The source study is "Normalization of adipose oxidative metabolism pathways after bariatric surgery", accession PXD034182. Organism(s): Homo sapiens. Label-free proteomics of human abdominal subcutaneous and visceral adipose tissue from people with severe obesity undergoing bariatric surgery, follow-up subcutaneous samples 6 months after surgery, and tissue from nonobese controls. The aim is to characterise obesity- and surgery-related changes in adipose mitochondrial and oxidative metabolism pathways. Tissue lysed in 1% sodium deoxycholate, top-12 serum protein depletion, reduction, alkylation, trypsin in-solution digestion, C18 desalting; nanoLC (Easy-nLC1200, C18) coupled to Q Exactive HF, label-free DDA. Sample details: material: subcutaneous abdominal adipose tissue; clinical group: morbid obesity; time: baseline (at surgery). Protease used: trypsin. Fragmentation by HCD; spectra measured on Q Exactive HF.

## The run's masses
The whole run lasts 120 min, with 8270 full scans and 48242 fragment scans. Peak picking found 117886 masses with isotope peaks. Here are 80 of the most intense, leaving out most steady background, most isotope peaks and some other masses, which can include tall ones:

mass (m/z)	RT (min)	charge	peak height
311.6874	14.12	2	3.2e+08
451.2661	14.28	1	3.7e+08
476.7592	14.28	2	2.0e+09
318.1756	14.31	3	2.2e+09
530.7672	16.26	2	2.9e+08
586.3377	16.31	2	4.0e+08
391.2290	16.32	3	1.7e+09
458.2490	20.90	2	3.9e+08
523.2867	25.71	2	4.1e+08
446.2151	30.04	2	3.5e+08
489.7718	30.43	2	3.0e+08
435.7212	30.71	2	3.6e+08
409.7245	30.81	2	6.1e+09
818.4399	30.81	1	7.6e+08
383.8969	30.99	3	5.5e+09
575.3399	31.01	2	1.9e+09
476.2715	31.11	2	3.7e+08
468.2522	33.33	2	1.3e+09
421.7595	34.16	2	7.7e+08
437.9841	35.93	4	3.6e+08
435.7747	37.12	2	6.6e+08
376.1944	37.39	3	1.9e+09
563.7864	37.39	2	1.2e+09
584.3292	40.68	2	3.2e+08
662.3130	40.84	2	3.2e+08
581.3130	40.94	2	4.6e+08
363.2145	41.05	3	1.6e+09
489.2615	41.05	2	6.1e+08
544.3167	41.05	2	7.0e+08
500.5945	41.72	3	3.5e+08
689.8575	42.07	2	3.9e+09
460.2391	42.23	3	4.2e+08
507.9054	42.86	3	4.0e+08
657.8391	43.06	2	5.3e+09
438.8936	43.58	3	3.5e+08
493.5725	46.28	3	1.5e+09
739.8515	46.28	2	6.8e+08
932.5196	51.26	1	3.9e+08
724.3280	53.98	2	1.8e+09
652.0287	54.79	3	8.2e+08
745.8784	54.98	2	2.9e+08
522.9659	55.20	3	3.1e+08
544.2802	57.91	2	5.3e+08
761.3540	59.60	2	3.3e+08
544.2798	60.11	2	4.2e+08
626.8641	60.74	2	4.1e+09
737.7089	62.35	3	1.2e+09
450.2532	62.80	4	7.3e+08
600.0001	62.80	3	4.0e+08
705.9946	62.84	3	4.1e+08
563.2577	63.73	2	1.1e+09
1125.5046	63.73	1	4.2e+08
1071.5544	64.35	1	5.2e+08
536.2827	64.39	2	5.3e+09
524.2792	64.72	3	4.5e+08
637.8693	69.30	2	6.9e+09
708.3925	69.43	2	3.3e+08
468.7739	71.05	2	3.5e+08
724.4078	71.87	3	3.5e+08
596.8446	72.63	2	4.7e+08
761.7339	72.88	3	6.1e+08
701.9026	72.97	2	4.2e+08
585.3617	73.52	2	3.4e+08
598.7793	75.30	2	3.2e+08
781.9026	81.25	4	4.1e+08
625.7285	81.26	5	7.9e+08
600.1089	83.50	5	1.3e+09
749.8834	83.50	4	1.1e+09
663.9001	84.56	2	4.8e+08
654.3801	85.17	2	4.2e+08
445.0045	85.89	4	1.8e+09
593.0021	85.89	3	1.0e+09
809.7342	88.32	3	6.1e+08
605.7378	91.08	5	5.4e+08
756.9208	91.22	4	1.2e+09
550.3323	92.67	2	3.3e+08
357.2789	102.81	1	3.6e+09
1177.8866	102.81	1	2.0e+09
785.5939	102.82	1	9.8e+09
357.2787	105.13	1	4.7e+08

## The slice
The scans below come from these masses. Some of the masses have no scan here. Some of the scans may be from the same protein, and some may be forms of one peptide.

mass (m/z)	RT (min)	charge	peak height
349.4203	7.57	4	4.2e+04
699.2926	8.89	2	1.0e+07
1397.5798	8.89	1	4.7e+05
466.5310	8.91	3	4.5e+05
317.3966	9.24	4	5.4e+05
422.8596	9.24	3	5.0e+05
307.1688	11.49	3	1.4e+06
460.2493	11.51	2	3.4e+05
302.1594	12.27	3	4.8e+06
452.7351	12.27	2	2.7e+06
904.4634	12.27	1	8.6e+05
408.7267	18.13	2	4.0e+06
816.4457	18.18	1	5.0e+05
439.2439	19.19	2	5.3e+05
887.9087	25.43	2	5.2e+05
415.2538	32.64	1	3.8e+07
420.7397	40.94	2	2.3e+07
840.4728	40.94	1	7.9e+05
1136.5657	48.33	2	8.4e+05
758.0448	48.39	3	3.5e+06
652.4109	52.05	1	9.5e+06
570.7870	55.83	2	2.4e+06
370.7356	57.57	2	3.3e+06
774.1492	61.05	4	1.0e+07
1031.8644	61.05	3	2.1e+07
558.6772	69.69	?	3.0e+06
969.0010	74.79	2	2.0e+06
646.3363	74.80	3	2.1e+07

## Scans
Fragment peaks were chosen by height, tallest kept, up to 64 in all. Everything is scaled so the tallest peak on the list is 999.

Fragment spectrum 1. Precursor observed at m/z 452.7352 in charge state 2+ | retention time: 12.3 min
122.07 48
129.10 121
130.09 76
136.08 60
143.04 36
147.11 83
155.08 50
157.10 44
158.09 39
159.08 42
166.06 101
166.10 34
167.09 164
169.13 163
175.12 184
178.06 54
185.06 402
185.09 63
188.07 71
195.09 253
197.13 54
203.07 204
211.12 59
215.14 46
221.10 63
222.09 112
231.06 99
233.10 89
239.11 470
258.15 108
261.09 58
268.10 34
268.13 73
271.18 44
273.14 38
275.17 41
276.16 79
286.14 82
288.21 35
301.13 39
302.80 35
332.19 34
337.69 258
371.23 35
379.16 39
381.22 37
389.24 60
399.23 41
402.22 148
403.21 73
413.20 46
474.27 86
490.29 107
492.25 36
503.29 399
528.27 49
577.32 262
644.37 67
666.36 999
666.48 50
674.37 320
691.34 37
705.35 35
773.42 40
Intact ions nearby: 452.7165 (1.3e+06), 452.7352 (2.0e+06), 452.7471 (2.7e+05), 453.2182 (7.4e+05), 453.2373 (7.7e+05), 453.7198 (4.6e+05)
Likeliest peptide: THYSQLR (highly likely)
Ions assigned: 136.08 = imm. Y; 158.09 = y1-NH3; 175.12 = y1; 211.12 = a2; 221.10 = b2-H2O; 239.11 = b2; 271.18 = y2-NH3; 288.21 = y2; 379.16 = int(YSQ); 399.23 = y3-NH3; 402.22 = y6++; 503.29 = y4; 666.36 = y5
Further peaks fit a co-eluting peptide: DDPSTIEK (2+), giving 147.11 = y1; 231.06 = b2; 276.16 = y2; 389.24 = y3; 490.29 = y4; 577.32 = y5; 674.37 = y6

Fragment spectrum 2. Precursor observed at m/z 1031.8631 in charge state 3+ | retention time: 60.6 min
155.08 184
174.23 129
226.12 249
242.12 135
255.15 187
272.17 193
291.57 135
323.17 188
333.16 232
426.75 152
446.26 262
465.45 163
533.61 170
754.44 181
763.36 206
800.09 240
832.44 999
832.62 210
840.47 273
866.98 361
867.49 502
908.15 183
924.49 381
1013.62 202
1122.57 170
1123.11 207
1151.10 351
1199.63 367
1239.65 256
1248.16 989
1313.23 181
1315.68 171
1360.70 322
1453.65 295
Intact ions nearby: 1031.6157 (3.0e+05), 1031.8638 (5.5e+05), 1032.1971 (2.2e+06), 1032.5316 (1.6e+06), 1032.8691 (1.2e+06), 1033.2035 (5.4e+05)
Likeliest peptide: SAQSPGAPPGPGLEDEVATPAAPRPGFPAVPR (highly likely)
Ions assigned: 155.08 = int(PG); 226.12 = int(PGA); 255.15 = y2-NH3; 272.17 = y2; 840.47 = y8; 866.98 = y17++; 867.49 = y17++ M+1; 924.49 = y18++; 1151.10 = y23++; 1199.63 = y24++; 1239.65 = y25-NH3++; 1248.16 = y25++; 1360.70 = y28++

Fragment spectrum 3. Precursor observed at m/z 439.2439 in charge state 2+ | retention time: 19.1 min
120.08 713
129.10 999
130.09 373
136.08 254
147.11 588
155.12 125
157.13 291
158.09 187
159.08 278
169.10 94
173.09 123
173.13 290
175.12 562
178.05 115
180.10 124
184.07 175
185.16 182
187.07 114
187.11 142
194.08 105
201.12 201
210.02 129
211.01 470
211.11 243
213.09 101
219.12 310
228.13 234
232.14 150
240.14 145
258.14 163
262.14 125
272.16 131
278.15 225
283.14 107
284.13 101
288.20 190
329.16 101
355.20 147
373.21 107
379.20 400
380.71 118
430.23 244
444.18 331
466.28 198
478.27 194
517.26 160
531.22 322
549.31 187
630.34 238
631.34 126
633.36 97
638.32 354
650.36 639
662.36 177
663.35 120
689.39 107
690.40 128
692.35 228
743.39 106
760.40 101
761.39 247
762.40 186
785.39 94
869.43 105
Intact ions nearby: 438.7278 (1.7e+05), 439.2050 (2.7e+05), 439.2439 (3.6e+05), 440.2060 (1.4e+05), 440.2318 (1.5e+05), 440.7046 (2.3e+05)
Likeliest peptide: VQTAVTMK (almost certain)
Ions assigned: 129.10 = y1-H2O; 130.09 = y1-NH3; 147.11 = y1; 211.11 = b2-NH3; 228.13 = b2; 272.16 = int(TAV); 278.15 = y2; 373.21 = int(TAVT); 379.20 = y3; 380.71 = y7-H2O++; 478.27 = y4; 549.31 = y5; 650.36 = y6; 760.40 = y7-H2O; 761.39 = y7-NH3

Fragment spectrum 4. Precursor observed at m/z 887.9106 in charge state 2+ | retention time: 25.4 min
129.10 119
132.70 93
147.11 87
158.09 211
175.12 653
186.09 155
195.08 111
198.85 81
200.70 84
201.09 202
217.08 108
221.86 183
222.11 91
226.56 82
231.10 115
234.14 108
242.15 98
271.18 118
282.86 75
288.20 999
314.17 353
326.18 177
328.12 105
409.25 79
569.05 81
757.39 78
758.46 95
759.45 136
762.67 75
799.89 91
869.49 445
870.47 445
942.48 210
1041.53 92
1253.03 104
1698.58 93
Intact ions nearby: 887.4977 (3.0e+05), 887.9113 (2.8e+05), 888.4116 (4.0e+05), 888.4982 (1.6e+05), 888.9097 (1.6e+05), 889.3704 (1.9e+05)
Likeliest peptide: unidentified

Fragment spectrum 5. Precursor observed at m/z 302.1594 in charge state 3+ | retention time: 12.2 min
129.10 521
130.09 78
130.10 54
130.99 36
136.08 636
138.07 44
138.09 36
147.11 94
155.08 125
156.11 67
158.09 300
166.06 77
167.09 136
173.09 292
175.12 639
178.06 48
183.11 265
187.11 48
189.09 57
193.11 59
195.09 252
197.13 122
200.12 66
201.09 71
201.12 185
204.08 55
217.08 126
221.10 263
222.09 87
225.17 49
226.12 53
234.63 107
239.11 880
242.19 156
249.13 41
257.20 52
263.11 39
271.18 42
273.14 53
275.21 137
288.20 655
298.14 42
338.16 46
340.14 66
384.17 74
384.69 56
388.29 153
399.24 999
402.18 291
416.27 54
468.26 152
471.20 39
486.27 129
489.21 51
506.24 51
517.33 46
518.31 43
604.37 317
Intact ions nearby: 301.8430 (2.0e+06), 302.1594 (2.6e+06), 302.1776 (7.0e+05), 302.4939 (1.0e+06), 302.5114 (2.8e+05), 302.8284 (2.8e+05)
Same neutral mass as scan 1, in a different charge state and at about the same time. The peaks in common include that scan's b2, y1 and y2.
Likeliest peptide: THYSQLR (highly likely)
Ions assigned: 136.08 = imm. Y; 158.09 = y1-NH3; 175.12 = y1; 200.12 = y3-NH3++; 221.10 = b2-H2O; 239.11 = b2; 271.18 = y2-NH3; 288.20 = y2; 384.17 = b3-H2O; 399.24 = y3-NH3; 402.18 = b3; 416.27 = y3; 471.20 = b4-H2O; 486.27 = y4-NH3; 489.21 = b4

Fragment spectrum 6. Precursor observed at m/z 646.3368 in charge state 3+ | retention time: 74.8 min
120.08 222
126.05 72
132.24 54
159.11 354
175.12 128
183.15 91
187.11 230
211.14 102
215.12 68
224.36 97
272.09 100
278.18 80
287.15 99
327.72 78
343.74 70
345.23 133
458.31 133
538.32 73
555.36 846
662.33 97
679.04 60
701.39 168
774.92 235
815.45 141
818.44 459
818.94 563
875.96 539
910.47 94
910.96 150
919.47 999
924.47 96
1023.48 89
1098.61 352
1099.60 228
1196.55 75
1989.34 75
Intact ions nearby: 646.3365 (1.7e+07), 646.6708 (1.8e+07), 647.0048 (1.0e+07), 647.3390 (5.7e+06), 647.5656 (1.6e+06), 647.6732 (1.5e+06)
Likeliest peptide: VSDSFFRPSVMEPILGR (almost certain)
Ions assigned: 120.08 = imm. F; 159.11 = a2; 175.12 = y1; 183.15 = int(PI-CO); 187.11 = b2; 211.14 = int(PI); 215.12 = y2-NH3; 278.18 = y5++; 345.23 = y3; 458.31 = y4; 555.36 = y5; 701.39 = y12++; 774.92 = y13++; 815.45 = y7; 818.44 = y14++; 818.94 = y14++ M+1; 875.96 = y15++; 910.47 = y16-H2O++; 910.96 = y16-NH3++; 919.47 = y16++; 1023.48 = b9; 1098.61 = y10

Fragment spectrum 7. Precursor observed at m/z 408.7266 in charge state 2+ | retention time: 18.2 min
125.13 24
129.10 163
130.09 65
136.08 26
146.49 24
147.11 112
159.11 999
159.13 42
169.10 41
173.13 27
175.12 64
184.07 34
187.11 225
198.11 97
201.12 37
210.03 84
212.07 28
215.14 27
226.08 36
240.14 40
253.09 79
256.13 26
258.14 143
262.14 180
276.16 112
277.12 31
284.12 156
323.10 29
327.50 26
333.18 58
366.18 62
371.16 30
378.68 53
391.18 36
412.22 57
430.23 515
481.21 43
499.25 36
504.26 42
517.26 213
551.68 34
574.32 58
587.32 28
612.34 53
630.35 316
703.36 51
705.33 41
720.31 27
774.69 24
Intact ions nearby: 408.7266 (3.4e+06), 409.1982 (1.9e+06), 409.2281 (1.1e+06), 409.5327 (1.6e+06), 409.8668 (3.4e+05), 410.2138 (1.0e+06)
Likeliest peptide: VSVTPGEK (almost certain)
Ions assigned: 129.10 = y1-H2O; 130.09 = y1-NH3; 147.11 = y1; 159.11 = a2; 169.10 = b2-H2O; 173.13 = int(VT-CO); 187.11 = b2; 201.12 = int(VT); 256.13 = int(TPG); 258.14 = y2-H2O; 276.16 = y2; 284.12 = int(PGE); 333.18 = y3; 412.22 = y4-H2O; 430.23 = y4; 612.34 = y6-H2O; 630.35 = y6

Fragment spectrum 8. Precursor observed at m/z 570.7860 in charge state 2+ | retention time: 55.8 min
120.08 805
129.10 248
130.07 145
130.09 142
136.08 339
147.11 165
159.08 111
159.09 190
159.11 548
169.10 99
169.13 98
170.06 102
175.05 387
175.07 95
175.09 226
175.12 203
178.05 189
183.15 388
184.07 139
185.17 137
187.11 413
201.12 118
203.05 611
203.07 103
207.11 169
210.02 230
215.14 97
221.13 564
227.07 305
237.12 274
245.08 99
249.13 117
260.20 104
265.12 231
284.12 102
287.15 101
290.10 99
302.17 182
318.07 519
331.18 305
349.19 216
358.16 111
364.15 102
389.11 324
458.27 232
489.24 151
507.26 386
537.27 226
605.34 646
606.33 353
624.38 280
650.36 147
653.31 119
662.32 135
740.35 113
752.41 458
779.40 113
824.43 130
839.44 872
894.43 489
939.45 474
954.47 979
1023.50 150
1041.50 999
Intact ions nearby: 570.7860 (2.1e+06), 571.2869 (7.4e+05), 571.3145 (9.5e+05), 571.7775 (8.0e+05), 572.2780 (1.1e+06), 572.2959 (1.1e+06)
Likeliest peptide: VSDSFFRPSV (almost certain)
Ions assigned: 120.08 = imm. F; 159.11 = a2; 169.10 = b2-H2O; 187.11 = b2; 284.12 = b3-H2O; 290.10 = int(SDS); 302.17 = y3; 458.27 = y4; 605.34 = y5; 752.41 = y6; 839.44 = y7; 954.47 = y8; 1023.50 = b9; 1041.50 = y9

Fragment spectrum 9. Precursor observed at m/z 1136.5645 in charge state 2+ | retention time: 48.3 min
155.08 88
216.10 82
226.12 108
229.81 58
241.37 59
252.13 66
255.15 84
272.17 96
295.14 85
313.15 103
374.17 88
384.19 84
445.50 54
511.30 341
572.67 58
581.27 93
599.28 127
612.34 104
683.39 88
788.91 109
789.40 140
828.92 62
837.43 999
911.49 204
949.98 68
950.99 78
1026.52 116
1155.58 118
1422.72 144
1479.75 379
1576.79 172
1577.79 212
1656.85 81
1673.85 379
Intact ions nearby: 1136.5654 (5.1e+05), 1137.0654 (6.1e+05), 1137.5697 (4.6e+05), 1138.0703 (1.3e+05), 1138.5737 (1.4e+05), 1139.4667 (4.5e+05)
Compared with scan 2, this peptide measures about 821.45 Da lighter. Shared peaks include scan 2's y2. Shifted by that mass, divided by the ion's charge: scan 2's y24++ to 788.91 (y16++ here), y25++ to 837.43 (y17++ here), y28++ to 949.98 (y20++ here).
Likeliest peptide: SAQSPGAPPGPGLEDEVATPAAPR (almost certain)
Ions assigned: 155.08 = int(PG); 216.10 = int(QS); 226.12 = int(PGA); 252.13 = int(PPG); 255.15 = y2-NH3; 272.17 = y2; 295.14 = int(QSP-H2O); 313.15 = int(QSP); 374.17 = b4; 384.19 = int(AQSP); 511.30 = y5; 581.27 = b7-H2O; 599.28 = b7; 612.34 = y6; 683.39 = y7; 788.91 = y16++; 828.92 = y17-NH3++; 837.43 = y17++; 911.49 = y9; 949.98 = y20++; 1026.52 = y10; 1155.58 = y11; 1422.72 = y14; 1479.75 = y15; 1576.79 = y16; 1577.79 = y16 M+1; 1656.85 = y17-NH3; 1673.85 = y17

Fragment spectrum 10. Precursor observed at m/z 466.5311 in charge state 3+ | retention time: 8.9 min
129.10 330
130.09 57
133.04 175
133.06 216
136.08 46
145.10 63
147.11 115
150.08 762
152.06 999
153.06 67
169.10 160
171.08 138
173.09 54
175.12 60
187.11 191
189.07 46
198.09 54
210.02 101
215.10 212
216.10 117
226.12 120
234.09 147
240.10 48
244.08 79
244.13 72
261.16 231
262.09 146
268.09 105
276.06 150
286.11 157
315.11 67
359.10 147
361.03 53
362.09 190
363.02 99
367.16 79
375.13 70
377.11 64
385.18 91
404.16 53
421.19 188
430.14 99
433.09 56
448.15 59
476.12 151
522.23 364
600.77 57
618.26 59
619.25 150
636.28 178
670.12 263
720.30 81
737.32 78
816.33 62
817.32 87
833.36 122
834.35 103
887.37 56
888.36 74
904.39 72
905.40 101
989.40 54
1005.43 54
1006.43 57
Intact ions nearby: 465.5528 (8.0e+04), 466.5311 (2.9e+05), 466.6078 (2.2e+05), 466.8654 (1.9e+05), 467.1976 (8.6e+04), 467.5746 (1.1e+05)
Likeliest peptide: VDC(cam)TANTNTC(cam)NK (almost certain)
Ions assigned: 129.10 = y1-H2O; 130.09 = y1-NH3; 133.04 = imm. C(cam); 147.11 = y1; 187.11 = a2; 215.10 = b2; 244.13 = y2-NH3; 261.16 = y2; 359.10 = int(DC(cam)T-H2O); 375.13 = b3; 377.11 = int(DC(cam)T); 404.16 = y3-NH3; 421.19 = y3; 448.15 = int(DC(cam)TA); 522.23 = y4; 618.26 = y5-H2O; 619.25 = y5-NH3; 636.28 = y5; 720.30 = y6-NH3; 737.32 = y6; 833.36 = y7-H2O; 834.35 = y7-NH3; 904.39 = y8-H2O; 1005.43 = y9-H2O; 1006.43 = y9-NH3

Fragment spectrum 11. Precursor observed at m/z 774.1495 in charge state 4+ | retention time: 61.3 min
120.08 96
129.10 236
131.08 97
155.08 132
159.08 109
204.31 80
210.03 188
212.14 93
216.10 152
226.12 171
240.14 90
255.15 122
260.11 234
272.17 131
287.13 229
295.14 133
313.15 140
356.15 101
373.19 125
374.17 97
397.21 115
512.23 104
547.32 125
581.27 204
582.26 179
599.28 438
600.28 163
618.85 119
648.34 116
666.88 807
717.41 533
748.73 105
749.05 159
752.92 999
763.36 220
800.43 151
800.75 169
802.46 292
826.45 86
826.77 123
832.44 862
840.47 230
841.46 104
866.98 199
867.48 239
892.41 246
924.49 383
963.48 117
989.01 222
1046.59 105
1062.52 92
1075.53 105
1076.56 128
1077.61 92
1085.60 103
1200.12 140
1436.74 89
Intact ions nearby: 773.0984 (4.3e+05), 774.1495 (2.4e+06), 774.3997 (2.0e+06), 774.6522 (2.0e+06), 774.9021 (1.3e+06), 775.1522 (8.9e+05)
Same neutral mass as scan 2, at another charge. Shared peaks include scan 2's y2, y8, y17++ and y18++.
Likeliest peptide: SAQSPGAPPGPGLEDEVATPAAPRPGFPAVPR (highly likely)
Ions assigned: 120.08 = imm. F; 131.08 = a2; 155.08 = int(PG); 159.08 = b2; 216.10 = int(QS); 226.12 = int(PGA); 240.14 = int(PAA); 255.15 = y2-NH3; 272.17 = y2; 287.13 = b3; 295.14 = int(QSP-H2O); 313.15 = int(QSP); 356.15 = b4-H2O; 374.17 = b4; 397.21 = int(PGLE); 547.32 = y10++; 581.27 = b7-H2O; 582.26 = b7-NH3; 599.28 = b7; 666.88 = y13++; 717.41 = y14++; 748.73 = y22+++; 752.92 = y15++; 802.46 = y16++; 832.44 = y25+++; 840.47 = y8; 866.98 = y17++; 867.48 = y17++ M+1; 924.49 = y18++; 989.01 = y19++

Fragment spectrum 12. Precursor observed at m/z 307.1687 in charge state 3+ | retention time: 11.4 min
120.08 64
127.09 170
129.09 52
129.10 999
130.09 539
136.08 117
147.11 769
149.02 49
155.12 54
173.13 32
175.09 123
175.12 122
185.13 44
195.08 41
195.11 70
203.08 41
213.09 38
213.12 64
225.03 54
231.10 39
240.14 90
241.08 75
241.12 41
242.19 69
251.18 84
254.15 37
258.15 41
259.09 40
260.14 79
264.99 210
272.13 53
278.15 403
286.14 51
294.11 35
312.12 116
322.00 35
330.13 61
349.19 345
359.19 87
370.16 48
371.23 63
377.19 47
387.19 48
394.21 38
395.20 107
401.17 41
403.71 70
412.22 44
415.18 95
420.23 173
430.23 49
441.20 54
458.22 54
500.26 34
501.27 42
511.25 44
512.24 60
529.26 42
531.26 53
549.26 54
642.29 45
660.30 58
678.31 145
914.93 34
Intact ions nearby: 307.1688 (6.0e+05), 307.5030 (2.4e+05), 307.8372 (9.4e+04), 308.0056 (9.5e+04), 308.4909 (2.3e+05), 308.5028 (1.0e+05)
Likeliest peptide: LKEEAAMK (almost certain)
Ions assigned: 129.10 = y1-H2O; 130.09 = y1-NH3; 147.11 = y1; 175.09 = int(AM-CO); 203.08 = int(AM); 231.10 = int(EE-CO); 240.14 = int(KE-H2O); 241.08 = int(EE-H2O); 242.19 = b2; 258.15 = int(KE); 259.09 = int(EE); 260.14 = y2-H2O; 272.13 = int(EAA); 278.15 = y2; 312.12 = int(EEA-H2O); 330.13 = int(EEA); 349.19 = y3; 371.23 = b3; 387.19 = int(KEE); 395.20 = y7-NH3++; 401.17 = int(EEAA); 403.71 = y7++; 420.23 = y4; 458.22 = int(KEEA); 531.26 = y5-H2O; 549.26 = y5; 660.30 = y6-H2O; 678.31 = y6

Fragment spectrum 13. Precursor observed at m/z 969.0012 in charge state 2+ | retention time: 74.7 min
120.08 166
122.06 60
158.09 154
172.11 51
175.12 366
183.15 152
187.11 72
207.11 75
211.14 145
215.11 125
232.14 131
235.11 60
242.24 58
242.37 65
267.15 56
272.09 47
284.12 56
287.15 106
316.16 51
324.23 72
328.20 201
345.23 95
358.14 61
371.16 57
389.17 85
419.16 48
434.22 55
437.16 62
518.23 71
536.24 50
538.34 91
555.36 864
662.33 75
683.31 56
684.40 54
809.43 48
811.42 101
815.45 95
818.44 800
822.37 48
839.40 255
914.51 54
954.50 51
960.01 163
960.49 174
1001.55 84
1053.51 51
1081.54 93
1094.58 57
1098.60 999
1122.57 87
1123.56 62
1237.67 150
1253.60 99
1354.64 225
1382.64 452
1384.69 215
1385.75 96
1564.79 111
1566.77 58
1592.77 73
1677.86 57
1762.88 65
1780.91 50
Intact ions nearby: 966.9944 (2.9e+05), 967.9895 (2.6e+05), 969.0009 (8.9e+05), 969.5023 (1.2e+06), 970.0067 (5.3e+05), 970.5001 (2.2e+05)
Same neutral mass as scan 6, at another charge and at about the same time. The peaks in common include that scan's b2, y1, y3, y5, y7, y10 and y14++.
Likeliest peptide: VSDSFFRPSVMEPILGR (almost certain)
Ions assigned: 120.08 = imm. F; 158.09 = y1-NH3; 175.12 = y1; 183.15 = int(PI-CO); 187.11 = b2; 207.11 = int(SF-CO); 211.14 = int(PI); 215.11 = y2-NH3; 232.14 = y2; 235.11 = int(SF); 284.12 = b3-H2O; 324.23 = int(PIL); 328.20 = y3-NH3; 345.23 = y3; 358.14 = int(MEP); 371.16 = b4-H2O; 389.17 = b4; 437.16 = int(SDSF); 518.23 = b5-H2O; 536.24 = b5; 538.34 = y5-NH3; 555.36 = y5; 683.31 = b6; 684.40 = y6; 809.43 = y14-H2O++; 811.42 = a7; 815.45 = y7; 818.44 = y14++; 822.37 = b7-NH3; 839.40 = b7; 914.51 = y8; 960.49 = prec-NH3++; 1001.55 = y9; 1098.60 = y10; 1122.57 = b10; 1237.67 = y11-NH3; 1253.60 = b11; 1354.64 = a12; 1382.64 = b12; 1564.79 = a14; 1592.77 = b14; 1762.88 = b16

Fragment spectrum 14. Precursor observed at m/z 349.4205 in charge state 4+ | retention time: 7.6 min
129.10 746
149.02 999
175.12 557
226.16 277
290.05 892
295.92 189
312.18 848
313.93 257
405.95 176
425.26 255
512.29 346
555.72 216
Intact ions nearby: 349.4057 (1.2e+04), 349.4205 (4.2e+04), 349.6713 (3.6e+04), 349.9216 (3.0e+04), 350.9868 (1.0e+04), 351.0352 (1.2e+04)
Likeliest peptide: KSGPHC(cam)SESIHR (highly likely)
Ions assigned: 175.12 = y1; 312.18 = y2; 425.26 = y3; 512.29 = y4

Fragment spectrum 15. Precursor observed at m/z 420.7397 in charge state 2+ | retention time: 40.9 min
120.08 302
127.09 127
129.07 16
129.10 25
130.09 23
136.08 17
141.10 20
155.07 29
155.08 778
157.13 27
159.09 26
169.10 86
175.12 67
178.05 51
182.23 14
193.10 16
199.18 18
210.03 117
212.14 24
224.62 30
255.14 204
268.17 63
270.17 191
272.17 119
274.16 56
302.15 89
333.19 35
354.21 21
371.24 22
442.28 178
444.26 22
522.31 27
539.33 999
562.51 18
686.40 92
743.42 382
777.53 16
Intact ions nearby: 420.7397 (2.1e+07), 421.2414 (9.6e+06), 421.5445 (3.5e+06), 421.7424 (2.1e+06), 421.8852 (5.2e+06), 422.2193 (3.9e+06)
Likeliest peptide: PGFPAVPR (almost certain)
Ions assigned: 120.08 = imm. F; 127.09 = a2; 141.10 = int(PA-CO); 155.08 = b2; 169.10 = int(PA); 175.12 = y1; 255.14 = y2-NH3; 268.17 = int(PAV); 270.17 = y5++; 272.17 = y2; 274.16 = a3; 302.15 = b3; 354.21 = y3-NH3; 371.24 = y3; 442.28 = y4; 539.33 = y5; 686.40 = y6; 743.42 = y7

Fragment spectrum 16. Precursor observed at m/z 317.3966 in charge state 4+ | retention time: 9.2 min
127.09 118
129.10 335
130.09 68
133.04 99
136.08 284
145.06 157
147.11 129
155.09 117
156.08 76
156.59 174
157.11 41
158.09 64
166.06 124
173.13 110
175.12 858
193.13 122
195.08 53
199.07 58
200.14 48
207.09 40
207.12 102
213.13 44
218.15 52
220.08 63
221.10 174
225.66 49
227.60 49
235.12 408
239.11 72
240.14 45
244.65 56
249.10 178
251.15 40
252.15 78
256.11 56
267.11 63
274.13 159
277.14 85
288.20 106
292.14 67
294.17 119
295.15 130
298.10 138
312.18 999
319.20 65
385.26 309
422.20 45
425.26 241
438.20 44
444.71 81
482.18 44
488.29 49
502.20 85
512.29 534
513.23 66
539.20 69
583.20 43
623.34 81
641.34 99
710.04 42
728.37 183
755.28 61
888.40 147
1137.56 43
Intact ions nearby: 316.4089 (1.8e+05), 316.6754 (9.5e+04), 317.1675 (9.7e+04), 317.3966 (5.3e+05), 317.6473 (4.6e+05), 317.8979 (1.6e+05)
Compared with scan 14, this peptide measures about 128.10 Da lighter. The peaks in common include scan 14's y1, y2, y3 and y4.
Likeliest peptide: SGPHC(cam)SESIHR (almost certain)
Ions assigned: 133.04 = imm. C(cam); 145.06 = b2; 156.59 = y2++; 157.11 = y1-H2O; 158.09 = y1-NH3; 175.12 = y1; 207.12 = int(PH-CO); 213.13 = y3++; 235.12 = int(PH); 251.15 = int(IH); 292.14 = int(GPH); 294.17 = y2-H2O; 295.15 = y2-NH3; 298.10 = int(HC(cam)); 312.18 = y2; 425.26 = y3; 444.71 = y7++; 482.18 = int(PHC(cam)S); 512.29 = y4; 513.23 = y8++; 539.20 = b5; 641.34 = y5; 728.37 = y6; 755.28 = b7; 888.40 = y7

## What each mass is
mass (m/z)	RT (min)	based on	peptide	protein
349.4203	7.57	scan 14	KSGPHC(cam)SESIHR	PRCP
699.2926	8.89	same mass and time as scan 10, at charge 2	VDC(cam)TANTNTC(cam)NK	PDIA3
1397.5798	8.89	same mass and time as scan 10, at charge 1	VDC(cam)TANTNTC(cam)NK	PDIA3
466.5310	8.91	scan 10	VDC(cam)TANTNTC(cam)NK	PDIA3
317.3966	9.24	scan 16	SGPHC(cam)SESIHR	PRCP
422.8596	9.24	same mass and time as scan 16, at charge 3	SGPHC(cam)SESIHR	PRCP
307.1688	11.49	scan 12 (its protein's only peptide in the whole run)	LKEEAAMK	FAM162A (rests on one peptide)
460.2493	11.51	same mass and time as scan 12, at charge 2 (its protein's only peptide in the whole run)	LKEEAAMK	FAM162A (rests on one peptide)
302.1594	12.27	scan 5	THYSQLR	PLIN1
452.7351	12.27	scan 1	THYSQLR	PLIN1
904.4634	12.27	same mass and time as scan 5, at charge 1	THYSQLR	PLIN1
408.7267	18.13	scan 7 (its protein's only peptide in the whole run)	VSVTPGEK	TLL1 (rests on one peptide)
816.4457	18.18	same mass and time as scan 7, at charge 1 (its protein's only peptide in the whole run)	VSVTPGEK	TLL1 (rests on one peptide)
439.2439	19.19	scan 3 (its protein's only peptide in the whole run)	VQTAVTMK	CHMP1A (rests on one peptide)
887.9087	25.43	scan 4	unlabelled	-
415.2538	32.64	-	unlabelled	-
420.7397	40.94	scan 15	PGFPAVPR	PLIN1
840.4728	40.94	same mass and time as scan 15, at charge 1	PGFPAVPR	PLIN1
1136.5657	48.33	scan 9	SAQSPGAPPGPGLEDEVATPAAPR	PLIN1
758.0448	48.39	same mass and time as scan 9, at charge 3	SAQSPGAPPGPGLEDEVATPAAPR	PLIN1
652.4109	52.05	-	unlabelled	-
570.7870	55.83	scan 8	VSDSFFRPSV	PLIN1
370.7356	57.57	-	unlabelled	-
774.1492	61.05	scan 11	SAQSPGAPPGPGLEDEVATPAAPRPGFPAVPR	PLIN1
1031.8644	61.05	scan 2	SAQSPGAPPGPGLEDEVATPAAPRPGFPAVPR	PLIN1
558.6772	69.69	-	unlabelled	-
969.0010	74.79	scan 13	VSDSFFRPSVMEPILGR	PLIN1
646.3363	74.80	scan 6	VSDSFFRPSVMEPILGR	PLIN1

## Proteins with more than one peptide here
- Scans 1, 2, 5, 6, 8, 9, 11, 13 and 15: 6 peptides of Perilipin-1 (PLIN1, O60240). These scans cover residues 458-489 and 496-519 of its 522 residues.
- Scans 14 and 16: 2 peptides of Lysosomal Pro-X carboxypeptidase (PRCP, P42785). These scans cover residues 228-239 of its 496 residues.